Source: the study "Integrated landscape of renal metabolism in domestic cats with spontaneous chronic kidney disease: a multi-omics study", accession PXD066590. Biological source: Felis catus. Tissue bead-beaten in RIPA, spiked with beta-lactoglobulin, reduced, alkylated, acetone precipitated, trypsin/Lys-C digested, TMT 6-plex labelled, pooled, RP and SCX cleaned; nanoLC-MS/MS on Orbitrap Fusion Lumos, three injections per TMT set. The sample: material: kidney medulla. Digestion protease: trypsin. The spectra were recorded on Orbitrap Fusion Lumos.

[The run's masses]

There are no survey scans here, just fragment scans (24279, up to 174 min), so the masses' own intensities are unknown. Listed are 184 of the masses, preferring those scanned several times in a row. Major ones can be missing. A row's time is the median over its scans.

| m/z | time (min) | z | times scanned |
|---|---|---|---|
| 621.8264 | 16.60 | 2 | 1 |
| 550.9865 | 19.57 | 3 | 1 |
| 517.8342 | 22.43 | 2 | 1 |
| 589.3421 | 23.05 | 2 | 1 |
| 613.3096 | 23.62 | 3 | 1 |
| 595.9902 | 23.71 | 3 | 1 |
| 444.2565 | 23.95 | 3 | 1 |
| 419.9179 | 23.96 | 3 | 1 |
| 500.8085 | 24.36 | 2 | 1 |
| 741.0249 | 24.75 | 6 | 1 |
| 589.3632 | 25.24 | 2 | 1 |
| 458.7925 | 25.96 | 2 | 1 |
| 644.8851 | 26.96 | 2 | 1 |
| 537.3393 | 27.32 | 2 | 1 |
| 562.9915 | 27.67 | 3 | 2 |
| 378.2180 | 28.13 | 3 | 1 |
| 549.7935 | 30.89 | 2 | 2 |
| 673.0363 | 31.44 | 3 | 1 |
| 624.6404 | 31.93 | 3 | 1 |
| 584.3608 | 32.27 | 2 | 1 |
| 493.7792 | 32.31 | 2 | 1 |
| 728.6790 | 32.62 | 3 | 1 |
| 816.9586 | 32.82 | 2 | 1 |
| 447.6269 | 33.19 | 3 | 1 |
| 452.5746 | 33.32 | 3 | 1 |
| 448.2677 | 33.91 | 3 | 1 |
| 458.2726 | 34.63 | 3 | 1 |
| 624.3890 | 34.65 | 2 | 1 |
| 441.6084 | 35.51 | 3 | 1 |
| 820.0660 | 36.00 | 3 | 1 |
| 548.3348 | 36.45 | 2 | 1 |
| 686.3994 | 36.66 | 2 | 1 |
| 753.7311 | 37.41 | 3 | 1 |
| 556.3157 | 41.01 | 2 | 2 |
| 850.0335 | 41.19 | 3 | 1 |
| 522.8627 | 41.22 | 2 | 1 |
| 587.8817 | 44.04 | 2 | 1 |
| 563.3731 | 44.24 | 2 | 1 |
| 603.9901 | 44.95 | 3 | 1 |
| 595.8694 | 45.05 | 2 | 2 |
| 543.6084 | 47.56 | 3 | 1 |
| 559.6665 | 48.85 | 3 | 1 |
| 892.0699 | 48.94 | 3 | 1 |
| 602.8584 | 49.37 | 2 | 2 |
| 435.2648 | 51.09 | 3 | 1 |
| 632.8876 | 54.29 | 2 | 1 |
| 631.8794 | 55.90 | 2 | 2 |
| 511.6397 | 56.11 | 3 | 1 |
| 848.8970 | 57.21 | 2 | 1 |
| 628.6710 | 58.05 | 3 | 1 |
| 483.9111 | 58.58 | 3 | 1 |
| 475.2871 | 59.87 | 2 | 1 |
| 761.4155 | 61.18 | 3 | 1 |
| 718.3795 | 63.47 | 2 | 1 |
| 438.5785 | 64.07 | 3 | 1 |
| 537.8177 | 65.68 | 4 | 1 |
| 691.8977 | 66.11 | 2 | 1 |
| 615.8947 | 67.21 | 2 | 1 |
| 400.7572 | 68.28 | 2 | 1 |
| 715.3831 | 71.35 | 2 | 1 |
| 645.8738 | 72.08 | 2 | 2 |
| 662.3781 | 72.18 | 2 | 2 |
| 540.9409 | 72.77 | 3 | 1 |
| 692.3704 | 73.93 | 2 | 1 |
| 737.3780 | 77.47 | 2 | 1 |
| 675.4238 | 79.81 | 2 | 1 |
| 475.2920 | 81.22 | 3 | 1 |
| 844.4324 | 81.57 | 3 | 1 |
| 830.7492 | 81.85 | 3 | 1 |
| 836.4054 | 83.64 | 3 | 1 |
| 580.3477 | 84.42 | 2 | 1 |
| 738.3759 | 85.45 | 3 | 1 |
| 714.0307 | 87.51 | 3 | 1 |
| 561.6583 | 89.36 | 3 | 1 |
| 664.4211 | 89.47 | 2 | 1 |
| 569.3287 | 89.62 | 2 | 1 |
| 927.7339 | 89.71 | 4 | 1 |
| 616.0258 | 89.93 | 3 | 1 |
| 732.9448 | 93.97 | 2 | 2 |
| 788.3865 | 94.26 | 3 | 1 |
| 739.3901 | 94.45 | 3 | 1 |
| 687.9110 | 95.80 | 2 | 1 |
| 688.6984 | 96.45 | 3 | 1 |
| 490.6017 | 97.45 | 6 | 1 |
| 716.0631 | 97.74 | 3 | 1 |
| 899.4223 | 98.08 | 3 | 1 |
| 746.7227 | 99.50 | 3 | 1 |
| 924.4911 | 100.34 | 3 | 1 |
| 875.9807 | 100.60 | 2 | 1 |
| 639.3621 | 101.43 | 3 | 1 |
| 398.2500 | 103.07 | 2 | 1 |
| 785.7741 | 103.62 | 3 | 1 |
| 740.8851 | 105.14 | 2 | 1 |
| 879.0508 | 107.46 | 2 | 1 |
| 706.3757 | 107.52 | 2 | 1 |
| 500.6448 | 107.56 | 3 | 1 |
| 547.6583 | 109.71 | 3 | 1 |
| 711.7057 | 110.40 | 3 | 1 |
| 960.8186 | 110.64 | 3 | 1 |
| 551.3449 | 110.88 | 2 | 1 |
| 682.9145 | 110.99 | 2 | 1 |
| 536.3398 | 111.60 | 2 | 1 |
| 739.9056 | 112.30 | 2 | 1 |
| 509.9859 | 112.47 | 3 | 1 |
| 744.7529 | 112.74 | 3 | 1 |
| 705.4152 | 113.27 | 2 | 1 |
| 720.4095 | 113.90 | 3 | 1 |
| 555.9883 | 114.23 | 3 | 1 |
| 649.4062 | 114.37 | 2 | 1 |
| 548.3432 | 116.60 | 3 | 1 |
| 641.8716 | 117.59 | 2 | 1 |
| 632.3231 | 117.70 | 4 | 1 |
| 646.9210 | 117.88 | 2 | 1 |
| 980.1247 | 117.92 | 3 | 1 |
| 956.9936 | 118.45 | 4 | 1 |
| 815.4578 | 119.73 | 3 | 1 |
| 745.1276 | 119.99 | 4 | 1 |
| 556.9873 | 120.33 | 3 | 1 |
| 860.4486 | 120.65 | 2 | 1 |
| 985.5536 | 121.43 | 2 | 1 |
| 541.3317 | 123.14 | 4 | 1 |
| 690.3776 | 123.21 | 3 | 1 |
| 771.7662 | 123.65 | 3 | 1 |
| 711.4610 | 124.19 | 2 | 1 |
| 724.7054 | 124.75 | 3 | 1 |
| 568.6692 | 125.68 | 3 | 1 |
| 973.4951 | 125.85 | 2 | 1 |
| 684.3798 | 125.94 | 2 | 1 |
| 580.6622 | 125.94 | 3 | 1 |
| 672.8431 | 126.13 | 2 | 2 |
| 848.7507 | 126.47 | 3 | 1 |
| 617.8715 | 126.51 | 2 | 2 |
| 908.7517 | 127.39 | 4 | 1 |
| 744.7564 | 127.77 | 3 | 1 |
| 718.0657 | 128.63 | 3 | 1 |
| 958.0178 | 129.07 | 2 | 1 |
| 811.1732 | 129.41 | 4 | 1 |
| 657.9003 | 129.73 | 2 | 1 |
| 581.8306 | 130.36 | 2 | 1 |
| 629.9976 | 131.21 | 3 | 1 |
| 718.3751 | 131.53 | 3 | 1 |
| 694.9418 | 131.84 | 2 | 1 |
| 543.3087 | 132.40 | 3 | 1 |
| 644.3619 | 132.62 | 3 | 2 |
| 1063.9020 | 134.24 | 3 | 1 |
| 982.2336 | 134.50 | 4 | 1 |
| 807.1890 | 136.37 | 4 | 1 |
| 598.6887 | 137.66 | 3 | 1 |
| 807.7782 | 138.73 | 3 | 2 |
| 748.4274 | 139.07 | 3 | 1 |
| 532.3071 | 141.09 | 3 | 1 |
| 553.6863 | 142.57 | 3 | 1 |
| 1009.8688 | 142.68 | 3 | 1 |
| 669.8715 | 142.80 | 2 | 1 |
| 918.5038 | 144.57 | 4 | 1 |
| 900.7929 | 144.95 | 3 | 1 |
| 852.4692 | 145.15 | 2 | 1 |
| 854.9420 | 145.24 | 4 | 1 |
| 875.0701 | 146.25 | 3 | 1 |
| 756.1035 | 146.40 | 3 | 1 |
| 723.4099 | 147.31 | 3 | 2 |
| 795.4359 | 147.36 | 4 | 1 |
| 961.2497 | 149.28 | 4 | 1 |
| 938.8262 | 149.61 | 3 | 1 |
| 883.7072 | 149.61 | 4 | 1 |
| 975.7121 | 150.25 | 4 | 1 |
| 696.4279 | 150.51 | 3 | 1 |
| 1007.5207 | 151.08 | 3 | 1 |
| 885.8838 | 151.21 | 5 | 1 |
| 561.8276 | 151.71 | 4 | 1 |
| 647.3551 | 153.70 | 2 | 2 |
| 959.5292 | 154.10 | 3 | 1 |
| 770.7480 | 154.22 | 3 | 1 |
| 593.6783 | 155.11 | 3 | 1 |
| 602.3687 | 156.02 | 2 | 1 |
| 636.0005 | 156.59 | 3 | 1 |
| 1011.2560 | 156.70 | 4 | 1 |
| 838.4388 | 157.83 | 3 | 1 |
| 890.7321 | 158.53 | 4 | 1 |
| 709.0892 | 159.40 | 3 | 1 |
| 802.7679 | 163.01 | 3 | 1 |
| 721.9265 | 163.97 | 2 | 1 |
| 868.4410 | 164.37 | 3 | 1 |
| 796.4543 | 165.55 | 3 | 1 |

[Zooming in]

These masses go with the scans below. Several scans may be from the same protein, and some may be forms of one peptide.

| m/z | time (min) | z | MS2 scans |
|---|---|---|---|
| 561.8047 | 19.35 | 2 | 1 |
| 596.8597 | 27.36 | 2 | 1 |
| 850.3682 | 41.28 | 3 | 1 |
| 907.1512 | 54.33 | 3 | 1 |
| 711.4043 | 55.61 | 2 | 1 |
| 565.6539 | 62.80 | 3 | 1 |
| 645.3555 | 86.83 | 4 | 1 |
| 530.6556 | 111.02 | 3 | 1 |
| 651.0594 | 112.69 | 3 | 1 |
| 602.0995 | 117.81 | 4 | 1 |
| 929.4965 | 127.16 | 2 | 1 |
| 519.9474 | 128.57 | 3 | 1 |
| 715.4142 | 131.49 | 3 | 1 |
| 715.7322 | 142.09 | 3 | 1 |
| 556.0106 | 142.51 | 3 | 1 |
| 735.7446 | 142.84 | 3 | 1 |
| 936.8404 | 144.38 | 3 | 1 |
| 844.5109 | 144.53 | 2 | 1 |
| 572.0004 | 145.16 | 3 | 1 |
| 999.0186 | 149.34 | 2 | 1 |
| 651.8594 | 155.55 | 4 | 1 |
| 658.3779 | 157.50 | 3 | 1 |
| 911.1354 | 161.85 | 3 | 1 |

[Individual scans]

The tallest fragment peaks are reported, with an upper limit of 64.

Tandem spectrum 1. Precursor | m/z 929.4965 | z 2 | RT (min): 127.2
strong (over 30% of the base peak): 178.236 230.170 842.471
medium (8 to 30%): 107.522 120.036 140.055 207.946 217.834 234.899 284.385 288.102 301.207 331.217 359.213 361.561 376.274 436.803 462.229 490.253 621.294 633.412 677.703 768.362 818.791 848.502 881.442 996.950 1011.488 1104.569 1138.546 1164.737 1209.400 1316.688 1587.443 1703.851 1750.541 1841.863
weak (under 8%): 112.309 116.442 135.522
Plausible peptides:
  (tmt)-EMMFLEQSGSLK(tmt) (0.99)
From: L-gulonate 3-dehydrogenase (CRYL1, A0ABI7YSW0)
Fragment matches:
- cleaved tag, 230.170
- a(1), 331.217
- b(1), 359.213
- y(1), 376.274
- b(2), 490.253
- b(3), 621.294
- y(4), 633.412
- b(4), 768.362
- y(6), 848.502
- b(5), 881.442
- b(7), 1138.546

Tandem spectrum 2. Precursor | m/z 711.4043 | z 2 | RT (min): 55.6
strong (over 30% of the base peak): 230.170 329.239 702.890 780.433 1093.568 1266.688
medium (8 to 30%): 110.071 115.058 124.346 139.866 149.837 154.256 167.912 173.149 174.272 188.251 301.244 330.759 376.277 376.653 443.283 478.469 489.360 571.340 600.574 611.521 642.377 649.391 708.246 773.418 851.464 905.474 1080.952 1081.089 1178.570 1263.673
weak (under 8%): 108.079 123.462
Plausible peptides:
  (tmt)-VNQAMC(cam)LK(tmt) (0.99)
From: L-gulonate 3-dehydrogenase (CRYL1, A0ABI7YSW0)
Fragment matches:
- cleaved tag, 230.170
- a(1), 301.244
- b(1), 329.239
- y(1), 376.277
- b(2), 443.283
- y(2), 489.360
- b(3), 571.340
- b(4), 642.377
- y(3), 649.391
- parent-NH3^2+, 702.890
- b(5), 773.418
- y(4), 780.433
- y(5), 851.464
- y(7), 1093.568

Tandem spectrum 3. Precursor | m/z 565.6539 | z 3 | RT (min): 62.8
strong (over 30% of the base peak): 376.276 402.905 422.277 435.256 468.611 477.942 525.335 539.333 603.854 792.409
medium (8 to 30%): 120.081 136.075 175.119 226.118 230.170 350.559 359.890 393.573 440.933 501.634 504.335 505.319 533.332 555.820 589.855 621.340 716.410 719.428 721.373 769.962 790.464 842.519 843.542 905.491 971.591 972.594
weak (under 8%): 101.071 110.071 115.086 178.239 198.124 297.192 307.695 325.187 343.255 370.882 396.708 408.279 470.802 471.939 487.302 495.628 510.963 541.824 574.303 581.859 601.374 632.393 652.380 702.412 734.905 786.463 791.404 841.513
Plausible peptides:
  (tmt)-QDTFALASQQK(tmt) (0.99)
From: Acetyl-CoA acyltransferase 1 (ACAA1, A0ABI7WP67)
Fragment matches:
- imm Q, 101.071
- imm F, 120.081
- cleaved tag, 230.170
- y(1), 376.276
- y(2), 504.335
- b(3), 574.303
- y(3), 632.393
- y(4), 719.428
- b(4), 721.373
- y(5), 790.464
- b(5), 792.409
- b(6), 905.491

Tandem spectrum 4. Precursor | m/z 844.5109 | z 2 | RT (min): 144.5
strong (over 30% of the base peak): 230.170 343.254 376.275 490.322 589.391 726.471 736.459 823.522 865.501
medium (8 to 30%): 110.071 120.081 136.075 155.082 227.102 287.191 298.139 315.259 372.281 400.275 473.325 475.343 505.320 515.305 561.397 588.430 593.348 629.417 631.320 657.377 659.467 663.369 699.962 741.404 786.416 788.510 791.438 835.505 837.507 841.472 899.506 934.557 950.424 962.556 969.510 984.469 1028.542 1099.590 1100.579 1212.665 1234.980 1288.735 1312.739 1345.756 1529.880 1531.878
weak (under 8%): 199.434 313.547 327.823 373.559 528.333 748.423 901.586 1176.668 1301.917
Plausible peptides:
  (tmt)-IFVFEPPPGVK(tmt) (0.99)
From: AAA+ ATPase domain-containing protein (DYNC1H1, A0ABI7XU61)
Fragment matches:
- imm F, 120.081
- PG internal, 155.082
- EP internal, 227.102
- cleaved tag, 230.170
- a(1), 315.259
- b(1), 343.254
- y(1), 376.275
- y(2), 475.343
- b(2), 490.322
- a(3), 561.397
- b(3), 589.391
- y(4), 629.417
- y(5), 726.471
- b(4), 736.459
- y(6), 823.522
- parent-H2O^2+, 835.505
- a(5), 837.507
- b(5), 865.501
- y(7)-H2O, 934.557
- b(6), 962.556
- b(10), 1312.739

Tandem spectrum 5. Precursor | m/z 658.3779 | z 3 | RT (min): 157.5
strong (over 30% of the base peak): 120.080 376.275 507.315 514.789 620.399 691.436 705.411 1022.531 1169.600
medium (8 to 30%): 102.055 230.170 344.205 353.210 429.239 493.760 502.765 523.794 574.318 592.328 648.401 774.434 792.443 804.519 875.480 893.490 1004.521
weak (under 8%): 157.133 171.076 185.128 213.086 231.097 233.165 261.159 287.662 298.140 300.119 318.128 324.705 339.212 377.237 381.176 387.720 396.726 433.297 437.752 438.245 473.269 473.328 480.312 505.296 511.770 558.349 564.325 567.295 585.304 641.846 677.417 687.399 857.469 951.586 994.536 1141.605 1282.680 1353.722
Plausible peptides:
  (tmt)-FQSISTEFLALMK(tmt) (0.99)
From: AAA+ ATPase domain-containing protein (DYNC1H1, A0ABI7XU61)
Fragment matches:
- imm E, 102.055
- imm F, 120.080
- LA-CO internal, 157.133
- LA internal, 185.128
- TE-H2O internal, 213.086
- cleaved tag, 230.170
- TE internal, 231.097
- FL-CO internal, 233.165
- FL internal, 261.159
- STE-H2O internal, 300.119
- STE internal, 318.128
- y(1), 376.275
- b(1), 377.237
- b(2), 505.296
- y(2), 507.315
- b(3)-H2O, 574.318
- b(3), 592.328
- y(3), 620.399
- a(4), 677.417
- b(4)-H2O, 687.399
- y(4), 691.436
- b(4), 705.411
- b(5)-H2O, 774.434
- b(5), 792.443
- y(5), 804.519
- b(6)-H2O, 875.480
- b(6), 893.490
- y(6), 951.586
- a(7), 994.536
- b(7)-H2O, 1004.521
- b(7), 1022.531
- a(8), 1141.605
- b(8), 1169.600
- b(9), 1282.680
- b(10), 1353.722

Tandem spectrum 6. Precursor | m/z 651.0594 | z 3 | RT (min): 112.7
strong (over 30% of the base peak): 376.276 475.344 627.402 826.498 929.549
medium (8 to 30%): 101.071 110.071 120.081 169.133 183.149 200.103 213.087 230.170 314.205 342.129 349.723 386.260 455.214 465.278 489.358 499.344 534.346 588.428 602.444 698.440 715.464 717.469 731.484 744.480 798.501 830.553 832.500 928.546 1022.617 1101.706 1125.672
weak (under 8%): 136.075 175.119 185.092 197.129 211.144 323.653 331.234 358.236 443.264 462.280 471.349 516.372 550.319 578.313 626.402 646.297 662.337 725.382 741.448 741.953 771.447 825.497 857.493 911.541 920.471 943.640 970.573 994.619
Plausible peptides:
  (tmt)-VGLQAQPVPDEIVK(tmt) (0.99)
From: Ankyrin 3 (ANK3, A0ABI7YNX8)
Fragment matches:
- imm Q, 101.071
- PV-CO internal, 169.133
- PD-CO internal, 185.092
- PV internal, 197.129
- QA internal, 200.103
- PD internal, 213.087
- cleaved tag, 230.170
- PDE internal, 342.129
- y(1), 376.276
- b(2), 386.260
- PDEI internal, 455.214
- y(6)^2+, 465.278
- a(3), 471.349
- y(2), 475.344
- b(3), 499.344
- y(3), 588.428
- b(4), 627.402
- b(5), 698.440
- y(4), 717.469
- a(6), 798.501
- b(6), 826.498
- y(5), 832.500
- y(6)-H2O, 911.541
- y(6), 929.549
- a(8), 994.619
- b(8), 1022.617
- y(8), 1125.672

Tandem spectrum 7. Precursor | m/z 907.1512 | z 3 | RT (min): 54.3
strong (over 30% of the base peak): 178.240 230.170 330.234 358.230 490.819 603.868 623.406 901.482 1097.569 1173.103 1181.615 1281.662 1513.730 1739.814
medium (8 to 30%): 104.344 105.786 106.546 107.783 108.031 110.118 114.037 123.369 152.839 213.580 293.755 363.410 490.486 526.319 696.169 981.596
Plausible peptides:
  (tmt)-QPAPK(tmt)PEPSYSEYASVQVQR (0.60)
  none of these (0.40)
From: Ig-like domain-containing protein (SIRPA, A0ABI8ALJ4), if the peptide is right
Fragment matches:
- cleaved tag, 230.170
- a(1), 330.234
- b(1), 358.230
- b(5)^2+, 490.819
- b(3), 526.319
- b(7)^2+, 603.868
- PAPK(tmt) internal, 623.406
- parent-NH3^3+, 901.482
- y(17)^2+, 1097.569
- y(19)-NH3^2+, 1173.103
- y(19)^2+, 1181.615
- y(13), 1513.730
- y(15), 1739.814

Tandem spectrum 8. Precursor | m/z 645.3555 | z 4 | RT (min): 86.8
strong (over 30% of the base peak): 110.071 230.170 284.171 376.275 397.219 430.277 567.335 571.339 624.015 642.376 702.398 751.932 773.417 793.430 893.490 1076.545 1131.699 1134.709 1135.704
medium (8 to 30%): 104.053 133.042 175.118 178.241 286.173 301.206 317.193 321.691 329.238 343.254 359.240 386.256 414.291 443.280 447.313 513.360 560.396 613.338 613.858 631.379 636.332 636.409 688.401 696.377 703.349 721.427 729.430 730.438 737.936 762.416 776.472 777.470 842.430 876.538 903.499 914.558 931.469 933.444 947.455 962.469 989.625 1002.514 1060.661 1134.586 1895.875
Against scan 2, the neutral mass is about 1156.60 Da heavier. The peaks in common include that scan's b(1), b(2), b(3), b(4) and b(5).
Plausible peptides:
  (tmt)-VNQAMC(cam)LK(tmt)VPADPEHLAAR (0.99)
From: L-gulonate 3-dehydrogenase (CRYL1, A0ABI7YSW0)
Fragment matches:
- imm M, 104.053
- imm H, 110.071
- imm C(cam), 133.042
- y(1), 175.118
- cleaved tag, 230.170
- y(5)^2+, 284.171
- y(3), 317.193
- b(1), 329.238
- y(7)^2+, 397.219
- y(4), 430.277
- b(2), 443.280
- y(5), 567.335
- b(3), 571.339
- C(cam)LK(tmt) internal, 631.379
- b(4), 642.376
- y(6), 696.377
- b(8)^2+, 702.398
- b(9)^2+, 751.932
- MC(cam)LK(tmt) internal, 762.416
- b(5), 773.417
- y(7), 793.430
- b(12)^2+, 893.490
- y(14)^2+, 903.499
- b(6), 933.444
- y(9)-NH3, 962.469
- y(10), 1076.545

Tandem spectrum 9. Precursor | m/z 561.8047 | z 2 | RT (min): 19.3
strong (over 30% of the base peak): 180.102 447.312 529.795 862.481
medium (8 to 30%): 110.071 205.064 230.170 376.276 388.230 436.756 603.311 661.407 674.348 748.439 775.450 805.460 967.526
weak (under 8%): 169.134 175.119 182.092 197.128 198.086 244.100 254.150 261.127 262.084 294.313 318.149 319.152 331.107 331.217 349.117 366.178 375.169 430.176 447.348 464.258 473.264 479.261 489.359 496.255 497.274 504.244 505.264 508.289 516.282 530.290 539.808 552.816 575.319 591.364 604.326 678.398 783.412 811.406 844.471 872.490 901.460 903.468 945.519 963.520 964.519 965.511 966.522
Plausible peptides: unidentified

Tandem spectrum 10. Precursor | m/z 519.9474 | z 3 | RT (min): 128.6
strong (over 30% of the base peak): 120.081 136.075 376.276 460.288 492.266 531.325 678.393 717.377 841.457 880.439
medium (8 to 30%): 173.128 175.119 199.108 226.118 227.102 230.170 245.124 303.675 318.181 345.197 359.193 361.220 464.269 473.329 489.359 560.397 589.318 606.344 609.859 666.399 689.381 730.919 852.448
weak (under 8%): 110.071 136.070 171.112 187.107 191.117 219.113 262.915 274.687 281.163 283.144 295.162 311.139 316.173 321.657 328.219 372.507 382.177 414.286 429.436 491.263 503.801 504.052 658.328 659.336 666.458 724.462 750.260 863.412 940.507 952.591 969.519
Plausible peptides:
  (tmt)-DFPQYFAVVSR (0.99)
From: Ankyrin 3 (ANK3, A0ABI7YNX8)
Fragment matches:
- imm F, 120.081
- imm Y, 136.075
- AV internal, 171.112
- y(1), 175.119
- VS internal, 187.107
- FA-CO internal, 191.117
- FA internal, 219.113
- PQ internal, 226.118
- cleaved tag, 230.170
- y(2)-NH3, 245.124
- YF-CO internal, 283.144
- YF internal, 311.139
- FAV internal, 318.181
- b(1), 345.197
- y(3), 361.220
- YFA internal, 382.177
- y(4), 460.288
- a(2), 464.269
- b(2), 492.266
- y(5), 531.325
- b(3), 589.318
- y(6), 678.393
- a(4), 689.381
- b(4), 717.377
- y(7), 841.457
- a(5), 852.448
- b(5)-NH3, 863.412
- b(5), 880.439
- y(8), 969.519

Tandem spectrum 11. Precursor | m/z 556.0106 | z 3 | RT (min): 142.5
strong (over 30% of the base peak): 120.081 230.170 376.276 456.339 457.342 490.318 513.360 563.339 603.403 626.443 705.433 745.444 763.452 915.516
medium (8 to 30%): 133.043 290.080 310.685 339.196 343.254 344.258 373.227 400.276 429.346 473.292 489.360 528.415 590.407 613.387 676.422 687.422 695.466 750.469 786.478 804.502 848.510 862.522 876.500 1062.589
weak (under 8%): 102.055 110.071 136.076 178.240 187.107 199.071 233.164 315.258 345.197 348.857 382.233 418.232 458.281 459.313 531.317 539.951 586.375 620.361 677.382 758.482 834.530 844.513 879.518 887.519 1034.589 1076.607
Plausible peptides:
  (tmt)-LGYISVVDTLK(tmt) (0.99)
From: Ankyrin 3 (ANK3, A0ABI7YNX8)
Fragment matches:
- imm Y, 136.076
- cleaved tag, 230.170
- a(1), 315.258
- b(1), 343.254
- y(1), 376.276
- b(2), 400.276
- y(2), 489.360
- b(3), 563.339
- y(3), 590.407
- b(4), 676.422
- y(4)-H2O, 687.422
- y(4), 705.433
- b(5)-H2O, 745.444
- b(5), 763.452
- y(5), 804.502
- a(6), 834.530
- b(6)-H2O, 844.513
- b(6), 862.522

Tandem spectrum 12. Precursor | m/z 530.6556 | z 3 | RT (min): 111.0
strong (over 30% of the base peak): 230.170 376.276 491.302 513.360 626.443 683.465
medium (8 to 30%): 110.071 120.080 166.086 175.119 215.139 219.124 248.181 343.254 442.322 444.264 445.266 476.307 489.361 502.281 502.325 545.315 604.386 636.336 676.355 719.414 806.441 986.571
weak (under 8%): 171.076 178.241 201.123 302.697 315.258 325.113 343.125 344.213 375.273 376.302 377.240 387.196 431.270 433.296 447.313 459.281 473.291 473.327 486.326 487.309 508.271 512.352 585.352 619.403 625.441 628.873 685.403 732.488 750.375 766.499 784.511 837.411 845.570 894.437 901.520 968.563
Plausible peptides:
  (tmt)-IVAIGTSDLDK(tmt) (0.99)
From: GCS light chain (DNTTIP2, A0ABI7XXN5)
Fragment matches:
- cleaved tag, 230.170
- y(3)^2+, 302.697
- a(1), 315.258
- b(1), 343.254
- y(1), 376.276
- b(2), 442.322
- y(2)-H2O, 473.291
- y(2), 491.302
- b(3), 513.360
- y(3), 604.386
- b(4), 626.443
- b(5), 683.465
- y(4), 719.414
- b(6)-H2O, 766.499
- b(6), 784.511
- y(5), 806.441
- b(8)-H2O, 968.563
- b(8), 986.571

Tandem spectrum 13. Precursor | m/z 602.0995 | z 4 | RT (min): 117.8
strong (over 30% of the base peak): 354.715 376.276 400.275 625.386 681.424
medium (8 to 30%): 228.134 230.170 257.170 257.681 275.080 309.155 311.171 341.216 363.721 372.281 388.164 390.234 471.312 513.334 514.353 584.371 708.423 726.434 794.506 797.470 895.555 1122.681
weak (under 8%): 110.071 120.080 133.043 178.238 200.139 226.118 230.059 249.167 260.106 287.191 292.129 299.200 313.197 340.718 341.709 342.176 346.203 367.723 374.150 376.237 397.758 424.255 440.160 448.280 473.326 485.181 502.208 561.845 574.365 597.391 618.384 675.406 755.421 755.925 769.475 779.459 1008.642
Plausible peptides:
  (tmt)-GLPQTAVC(cam)NLNITLPAHK(tmt) (0.99)
From: Ankyrin 3 (ANK3, A0ABI7YNX8)
Fragment matches:
- imm H, 110.071
- imm C(cam), 133.043
- NL-CO internal, 200.139
- PQ internal, 226.118
- NL internal, 228.134
- cleaved tag, 230.170
- y(2)^2+, 257.170
- VC(cam) internal, 260.106
- C(cam)N internal, 275.080
- b(1), 287.191
- y(4)^2+, 341.216
- NLN internal, 342.176
- a(2), 372.281
- VC(cam)N internal, 374.150
- y(1), 376.276
- C(cam)NL internal, 388.164
- y(5)^2+, 397.758
- b(2), 400.275
- y(6)^2+, 448.280
- C(cam)NLN internal, 502.208
- y(2), 513.334
- y(8)^2+, 561.845
- y(3), 584.371
- a(4), 597.391
- y(9)^2+, 618.384
- b(4), 625.386
- y(10)^2+, 675.406
- y(4), 681.424
- b(5)-H2O, 708.423
- b(5), 726.434
- y(11)^2+, 755.421
- y(11)^2+ isotope, 755.925
- a(6), 769.475
- b(6)-H2O, 779.459
- y(5), 794.506
- b(6), 797.470
- y(6), 895.555
- y(7), 1008.642
- y(8), 1122.681

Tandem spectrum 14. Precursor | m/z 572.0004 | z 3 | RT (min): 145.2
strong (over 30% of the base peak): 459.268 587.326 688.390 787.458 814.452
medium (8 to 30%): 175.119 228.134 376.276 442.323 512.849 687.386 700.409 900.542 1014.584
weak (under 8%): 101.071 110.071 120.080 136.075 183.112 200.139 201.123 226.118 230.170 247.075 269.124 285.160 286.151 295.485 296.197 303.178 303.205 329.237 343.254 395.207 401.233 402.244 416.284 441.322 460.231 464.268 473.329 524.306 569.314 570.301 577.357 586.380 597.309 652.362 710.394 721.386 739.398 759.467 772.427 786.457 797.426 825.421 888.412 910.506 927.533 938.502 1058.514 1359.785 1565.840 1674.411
Plausible peptides:
  (tmt)-LVMDVLNIQGVQR (0.99)
From: AAA+ ATPase domain-containing protein (DYNC1H1, A0ABI7XU61)
Fragment matches:
- imm Q, 101.071
- y(1), 175.119
- LN-CO internal, 200.139
- LN internal, 228.134
- cleaved tag, 230.170
- MD internal, 247.075
- y(2)-NH3, 286.151
- y(2), 303.178
- b(1), 343.254
- y(3), 402.244
- b(2), 442.323
- y(4), 459.268
- y(8)^2+, 464.268
- y(5)-NH3, 570.301
- y(5), 587.326
- b(4), 688.390
- y(6), 700.409
- a(5), 759.467
- b(5), 787.458
- y(7)-NH3, 797.426
- y(7), 814.452
- b(6), 900.542
- y(8)-NH3, 910.506
- y(8), 927.533
- b(7), 1014.584

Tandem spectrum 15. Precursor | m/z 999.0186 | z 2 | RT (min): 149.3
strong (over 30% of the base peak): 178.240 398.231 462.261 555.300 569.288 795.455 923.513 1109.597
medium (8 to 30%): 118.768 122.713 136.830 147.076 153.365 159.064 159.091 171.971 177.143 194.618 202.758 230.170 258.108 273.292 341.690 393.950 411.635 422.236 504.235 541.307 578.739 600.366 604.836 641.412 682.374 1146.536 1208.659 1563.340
Plausible peptides:
  (tmt)-SHDILQWVLQADSQQ (0.99)
From: Leucine rich repeat containing 59 (LRRC59, A0ABI8ADK7)
Fragment matches:
- y(1), 147.076
- imm W, 159.091
- cleaved tag, 230.170
- y(2)-NH3, 258.108
- b(7)^2+, 555.300
- b(3), 569.288
- b(8)^2+, 604.836
- b(4), 682.374
- b(5), 795.455
- b(6), 923.513
- b(7), 1109.597
- b(8), 1208.659

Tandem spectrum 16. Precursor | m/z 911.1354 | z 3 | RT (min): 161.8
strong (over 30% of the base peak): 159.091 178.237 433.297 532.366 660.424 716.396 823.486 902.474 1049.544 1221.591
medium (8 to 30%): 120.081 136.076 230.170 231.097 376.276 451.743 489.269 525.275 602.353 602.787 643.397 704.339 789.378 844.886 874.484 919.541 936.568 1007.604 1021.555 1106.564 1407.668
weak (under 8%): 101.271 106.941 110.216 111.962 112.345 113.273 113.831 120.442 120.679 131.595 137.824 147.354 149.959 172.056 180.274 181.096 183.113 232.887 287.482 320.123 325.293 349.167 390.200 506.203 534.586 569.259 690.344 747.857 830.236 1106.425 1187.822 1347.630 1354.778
Plausible peptides:
  (tmt)-C(cam)VLNWFGDWSTEALYQVGK(tmt) (0.99)
From: AAA+ ATPase domain-containing protein (DYNC1H1, A0ABI7XU61)
Fragment matches:
- imm F, 120.081
- imm Y, 136.076
- imm W, 159.091
- cleaved tag, 230.170
- TE internal, 231.097
- FGD internal, 320.123
- y(1), 376.276
- b(1), 390.200
- y(2), 433.297
- b(2), 489.269
- WFGD internal, 506.203
- y(3), 532.366
- b(3), 602.353
- y(4)-NH3, 643.397
- y(4), 660.424
- b(4), 716.396
- y(5), 823.486
- a(5), 874.484
- b(5), 902.474
- y(6)-NH3, 919.541
- y(6), 936.568
- y(7), 1007.604
- a(6), 1021.555
- b(6), 1049.544
- b(7), 1106.564
- b(8), 1221.591
- b(9), 1407.668

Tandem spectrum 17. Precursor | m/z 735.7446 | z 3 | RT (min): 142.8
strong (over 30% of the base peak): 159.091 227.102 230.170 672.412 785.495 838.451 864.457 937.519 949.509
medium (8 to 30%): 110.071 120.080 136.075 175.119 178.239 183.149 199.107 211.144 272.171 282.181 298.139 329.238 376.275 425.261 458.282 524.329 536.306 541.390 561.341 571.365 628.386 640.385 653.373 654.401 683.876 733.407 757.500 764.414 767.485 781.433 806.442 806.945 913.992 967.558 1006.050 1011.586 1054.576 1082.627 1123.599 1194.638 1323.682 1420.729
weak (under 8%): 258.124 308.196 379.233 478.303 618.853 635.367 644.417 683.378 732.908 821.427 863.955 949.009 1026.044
Plausible peptides:
  (tmt)-VELTIPEAWVGQEVHLR (0.99)
From: Mannosidase alpha class 2C member 1 (MAN2C1, A0ABI7ZXG2)
Fragment matches:
- imm H, 110.071
- imm W, 159.091
- y(1), 175.119
- IP-CO internal, 183.149
- PE-CO internal, 199.107
- IP internal, 211.144
- PE internal, 227.102
- cleaved tag, 230.170
- AW internal, 258.124
- PEA internal, 298.139
- b(1), 329.238
- y(3), 425.261
- b(2), 458.282
- y(4), 524.329
- b(3), 571.365
- y(5)-H2O, 635.367
- a(4), 644.417
- y(5), 653.373
- b(4)-H2O, 654.401
- b(4), 672.412
- a(5), 757.500
- b(5)-H2O, 767.485
- y(6), 781.433
- b(5), 785.495
- y(7)-NH3, 821.427
- y(7), 838.451
- y(8), 937.519
- b(7), 1011.586
- b(8), 1082.627
- y(9), 1123.599
- y(10), 1194.638
- y(11), 1323.682
- y(12), 1420.729

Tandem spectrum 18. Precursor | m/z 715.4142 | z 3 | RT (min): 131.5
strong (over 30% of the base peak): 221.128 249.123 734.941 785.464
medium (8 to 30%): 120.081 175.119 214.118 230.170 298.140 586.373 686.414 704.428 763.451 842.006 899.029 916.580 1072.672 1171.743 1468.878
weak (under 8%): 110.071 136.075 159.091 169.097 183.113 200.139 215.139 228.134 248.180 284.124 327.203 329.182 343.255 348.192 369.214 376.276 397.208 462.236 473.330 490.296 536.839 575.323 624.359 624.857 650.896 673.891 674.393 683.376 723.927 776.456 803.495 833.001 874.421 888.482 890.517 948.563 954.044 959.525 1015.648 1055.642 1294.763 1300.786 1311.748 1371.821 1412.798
Plausible peptides:
  TFVNITPAEVGVLVGK(tmt)DR (0.99)
From: Profilin (PFN1, A0ABI7ZTY4)
Fragment matches:
- imm F, 120.081
- PA internal, 169.097
- y(1), 175.119
- NI-CO internal, 200.139
- VN internal, 214.118
- IT internal, 215.139
- a(2), 221.128
- NI internal, 228.134
- cleaved tag, 230.170
- b(2), 249.123
- PAE internal, 298.140
- VNI internal, 327.203
- NIT internal, 329.182
- b(3), 348.192
- PAEV internal, 397.208
- b(4), 462.236
- y(8)^2+, 536.839
- b(5), 575.323
- y(9)^2+, 586.373
- y(10)^2+, 650.896
- y(11)^2+, 686.414
- y(4), 704.428
- y(12)^2+, 734.941
- y(13)-H2O^2+, 776.456
- y(13)^2+, 785.464
- y(5), 803.495
- y(14)-H2O^2+, 833.001
- y(14)^2+, 842.006
- y(15)-NH3^2+, 890.517
- y(15)^2+, 899.029
- y(6), 916.580
- y(16)^2+, 948.563
- y(7), 1015.648
- y(8)-NH3, 1055.642
- y(8), 1072.672
- y(9), 1171.743
- y(10), 1300.786
- y(11), 1371.821
- y(12), 1468.878

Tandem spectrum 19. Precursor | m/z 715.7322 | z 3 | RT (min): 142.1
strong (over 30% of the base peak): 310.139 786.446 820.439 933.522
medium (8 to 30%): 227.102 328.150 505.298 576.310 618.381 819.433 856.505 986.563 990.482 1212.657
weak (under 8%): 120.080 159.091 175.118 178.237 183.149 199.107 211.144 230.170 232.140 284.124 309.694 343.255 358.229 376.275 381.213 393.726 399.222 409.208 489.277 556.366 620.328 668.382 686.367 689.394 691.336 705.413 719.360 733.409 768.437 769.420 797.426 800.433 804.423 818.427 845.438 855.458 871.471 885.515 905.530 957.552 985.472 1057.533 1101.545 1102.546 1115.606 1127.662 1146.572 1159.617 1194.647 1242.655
Plausible peptides:
  (tmt)-QFLSDIPETVPLSTVNR (0.99)
From: Acetyl-CoA acyltransferase 1 (ACAA1, A0ABI7WP67)
Fragment matches:
- imm F, 120.080
- y(1), 175.118
- IP-CO internal, 183.149
- PE-CO internal, 199.107
- IP internal, 211.144
- PE internal, 227.102
- cleaved tag, 230.170
- PET-H2O internal, 310.139
- PET internal, 328.150
- b(1), 358.229
- y(7)^2+, 393.726
- PLST internal, 399.222
- y(4), 489.277
- b(2), 505.298
- y(5), 576.310
- b(3), 618.381
- y(6), 689.394
- b(4), 705.413
- y(7)-H2O, 768.437
- y(7)-NH3, 769.420
- y(7), 786.446
- b(5), 820.439
- y(8), 885.515
- a(6), 905.530
- b(6), 933.522
- y(9), 986.563
- y(10), 1115.606
- b(8), 1159.617
- y(11)-H2O, 1194.647
- y(11), 1212.657
- b(9)-H2O, 1242.655

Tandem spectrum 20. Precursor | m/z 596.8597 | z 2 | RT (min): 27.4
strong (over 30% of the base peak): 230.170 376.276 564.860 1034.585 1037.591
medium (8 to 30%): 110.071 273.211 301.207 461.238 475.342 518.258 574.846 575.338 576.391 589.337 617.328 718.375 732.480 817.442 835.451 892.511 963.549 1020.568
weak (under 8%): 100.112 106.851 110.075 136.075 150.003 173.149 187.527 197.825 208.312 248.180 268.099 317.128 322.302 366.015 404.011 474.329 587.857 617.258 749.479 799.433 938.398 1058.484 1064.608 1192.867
Plausible peptides:
  (tmt)-AC(cam)GVTVK(tmt) (0.99)
From: All-trans-retinol 13,14-reductase (RETSAT, A0ABI7W0M5)
Fragment matches:
- cleaved tag, 230.170
- a(1), 273.211
- b(1), 301.207
- C(cam)GV internal, 317.128
- y(1), 376.276
- b(2), 461.238
- y(2), 475.342
- b(3), 518.258
- y(3), 576.391
- parent-H2O^2+, 587.857
- b(4), 617.328
- b(5), 718.375
- y(5), 732.480
- b(6)-H2O, 799.433
- b(6), 817.442
- y(6), 892.511

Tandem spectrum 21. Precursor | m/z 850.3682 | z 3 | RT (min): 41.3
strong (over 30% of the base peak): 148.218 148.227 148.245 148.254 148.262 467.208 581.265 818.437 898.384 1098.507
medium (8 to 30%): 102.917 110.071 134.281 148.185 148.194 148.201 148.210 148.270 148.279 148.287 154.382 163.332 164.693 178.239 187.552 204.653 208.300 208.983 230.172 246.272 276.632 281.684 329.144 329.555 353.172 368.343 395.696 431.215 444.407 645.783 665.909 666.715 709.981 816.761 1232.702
Plausible peptides:
  (tmt)-YQC(cam)HDIDEC(cam)SLGQYQC(cam)SR at M+1 (0.70)
  none of these (0.30)
From: Nephronectin (NPNT, A0ABI7Z288), if the peptide is right
Fragment matches:
- imm H, 110.071
- cleaved tag, 230.172
- b(5)^2+, 467.208
- b(7)^2+, 581.265
- b(8)^2+, 645.783
- y(7), 898.384
- y(9), 1098.507

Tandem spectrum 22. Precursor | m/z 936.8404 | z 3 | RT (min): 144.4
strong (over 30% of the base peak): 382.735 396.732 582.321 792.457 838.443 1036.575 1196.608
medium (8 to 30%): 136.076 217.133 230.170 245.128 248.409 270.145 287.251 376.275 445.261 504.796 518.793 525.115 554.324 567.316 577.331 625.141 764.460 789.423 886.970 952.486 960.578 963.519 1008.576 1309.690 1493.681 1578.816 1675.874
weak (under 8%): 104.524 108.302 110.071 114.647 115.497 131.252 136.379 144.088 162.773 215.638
Plausible peptides:
  (tmt)-QSHPLPFPPPTALPFYPASVYPR (0.90)
From: Family with sequence similarity 120A (FAM120A, A0ABI7WZ86)
Fragment matches:
- imm H, 110.071
- imm Y, 136.076
- PF-CO internal, 217.133
- cleaved tag, 230.170
- PF internal, 245.128
- PTA internal, 270.145
- b(5)^2+, 396.732
- b(2), 445.261
- b(7)^2+, 518.793
- a(3), 554.324
- b(8)^2+, 567.316
- PPPTAL internal, 577.331
- b(3), 582.321
- a(5), 764.460
- y(7), 789.423
- b(5), 792.457
- y(15)^2+, 838.443
- y(16)^2+, 886.970
- y(8), 952.486
- a(7), 1008.576
- b(7), 1036.575
- y(10), 1196.608
- y(11), 1309.690
- y(14), 1578.816
- y(15), 1675.874

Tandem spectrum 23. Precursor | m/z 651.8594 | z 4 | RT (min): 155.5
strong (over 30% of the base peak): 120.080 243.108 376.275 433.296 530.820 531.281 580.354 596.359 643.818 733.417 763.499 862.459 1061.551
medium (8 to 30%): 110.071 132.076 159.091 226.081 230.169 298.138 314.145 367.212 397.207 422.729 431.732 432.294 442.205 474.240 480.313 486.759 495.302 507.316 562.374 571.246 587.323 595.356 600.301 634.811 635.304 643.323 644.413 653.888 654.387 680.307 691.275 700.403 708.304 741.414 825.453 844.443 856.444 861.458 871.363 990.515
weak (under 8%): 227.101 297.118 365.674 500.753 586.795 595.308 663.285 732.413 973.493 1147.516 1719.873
Plausible peptides:
  (tmt)-LHLGIPEAVFVEDVDSFMK(tmt) (0.99)
From: Prefoldin subunit 3 (VBP1, A0ABI7VUC2)
Fragment matches:
- imm H, 110.071
- imm F, 120.080
- cleaved tag, 230.169
- PEA internal, 298.138
- y(1), 376.275
- GIPE internal, 397.207
- b(2), 480.313
- b(7)^2+, 495.302
- y(2), 507.316
- b(8)^2+, 530.820
- b(9)^2+, 580.354
- b(10)^2+, 653.888
- y(3), 654.387
- y(4), 741.414
- b(5), 763.499
- b(13)^2+, 825.453
- y(5), 856.444

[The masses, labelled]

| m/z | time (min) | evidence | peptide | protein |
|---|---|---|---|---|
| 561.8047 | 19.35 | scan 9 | unlabelled | - |
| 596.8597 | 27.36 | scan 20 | (tmt)-AC(cam)GVTVK(tmt) | RETSAT |
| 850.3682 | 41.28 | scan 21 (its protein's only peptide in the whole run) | (tmt)-YQC(cam)HDIDEC(cam)SLGQYQC(cam)SR at M+1 (uncertain) | NPNT, if the peptide is right (rests on one peptide) |
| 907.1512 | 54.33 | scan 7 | (tmt)-QPAPK(tmt)PEPSYSEYASVQVQR (uncertain) | SIRPA, if the peptide is right |
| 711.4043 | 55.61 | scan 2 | (tmt)-VNQAMC(cam)LK(tmt) | CRYL1 |
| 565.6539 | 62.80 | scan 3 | (tmt)-QDTFALASQQK(tmt) | ACAA1 |
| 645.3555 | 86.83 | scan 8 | (tmt)-VNQAMC(cam)LK(tmt)VPADPEHLAAR | CRYL1 |
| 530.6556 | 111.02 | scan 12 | (tmt)-IVAIGTSDLDK(tmt) | DNTTIP2 |
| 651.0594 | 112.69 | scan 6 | (tmt)-VGLQAQPVPDEIVK(tmt) | ANK3 |
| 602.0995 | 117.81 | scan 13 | (tmt)-GLPQTAVC(cam)NLNITLPAHK(tmt) | ANK3 |
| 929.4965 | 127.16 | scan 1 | (tmt)-EMMFLEQSGSLK(tmt) | CRYL1 |
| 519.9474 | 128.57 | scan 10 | (tmt)-DFPQYFAVVSR | ANK3 |
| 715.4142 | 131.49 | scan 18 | TFVNITPAEVGVLVGK(tmt)DR | PFN1 |
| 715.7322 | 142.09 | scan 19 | (tmt)-QFLSDIPETVPLSTVNR | ACAA1 |
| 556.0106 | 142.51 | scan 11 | (tmt)-LGYISVVDTLK(tmt) | ANK3 |
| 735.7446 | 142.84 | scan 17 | (tmt)-VELTIPEAWVGQEVHLR | MAN2C1 |
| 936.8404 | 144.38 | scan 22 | (tmt)-QSHPLPFPPPTALPFYPASVYPR | FAM120A |
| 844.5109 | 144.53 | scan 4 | (tmt)-IFVFEPPPGVK(tmt) | DYNC1H1 |
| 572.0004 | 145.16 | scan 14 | (tmt)-LVMDVLNIQGVQR | DYNC1H1 |
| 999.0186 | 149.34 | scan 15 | (tmt)-SHDILQWVLQADSQQ | LRRC59 |
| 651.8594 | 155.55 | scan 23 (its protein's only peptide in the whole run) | (tmt)-LHLGIPEAVFVEDVDSFMK(tmt) | VBP1 (rests on one peptide) |
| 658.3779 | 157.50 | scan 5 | (tmt)-FQSISTEFLALMK(tmt) | DYNC1H1 |
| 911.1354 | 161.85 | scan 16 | (tmt)-C(cam)VLNWFGDWSTEALYQVGK(tmt) | DYNC1H1 |

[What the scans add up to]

- Scans 1, 2 and 8: 3 peptides of L-gulonate 3-dehydrogenase (CRYL1, A0ABI7YSW0). These scans cover residues 52-63 and 280-298 of its 319 residues.
- Scans 3 and 19: 2 peptides of Acetyl-CoA acyltransferase 1 (ACAA1, A0ABI7WP67). These scans cover residues 107-123 and 201-211 of its 426 residues.
- Scans 4, 5, 14 and 16: 4 peptides of AAA+ ATPase domain-containing protein (DYNC1H1, A0ABI7XU61). These scans cover residues 1568-1580, 1587-1599, 3089-3107 and 4144-4154 of its 4447 residues.
- Scans 6, 10, 11 and 13: 4 peptides of Ankyrin 3 (ANK3, A0ABI7YNX8). These scans cover residues 789-799, 1109-1119, 1157-1170 and 1403-1420 of its 1849 residues.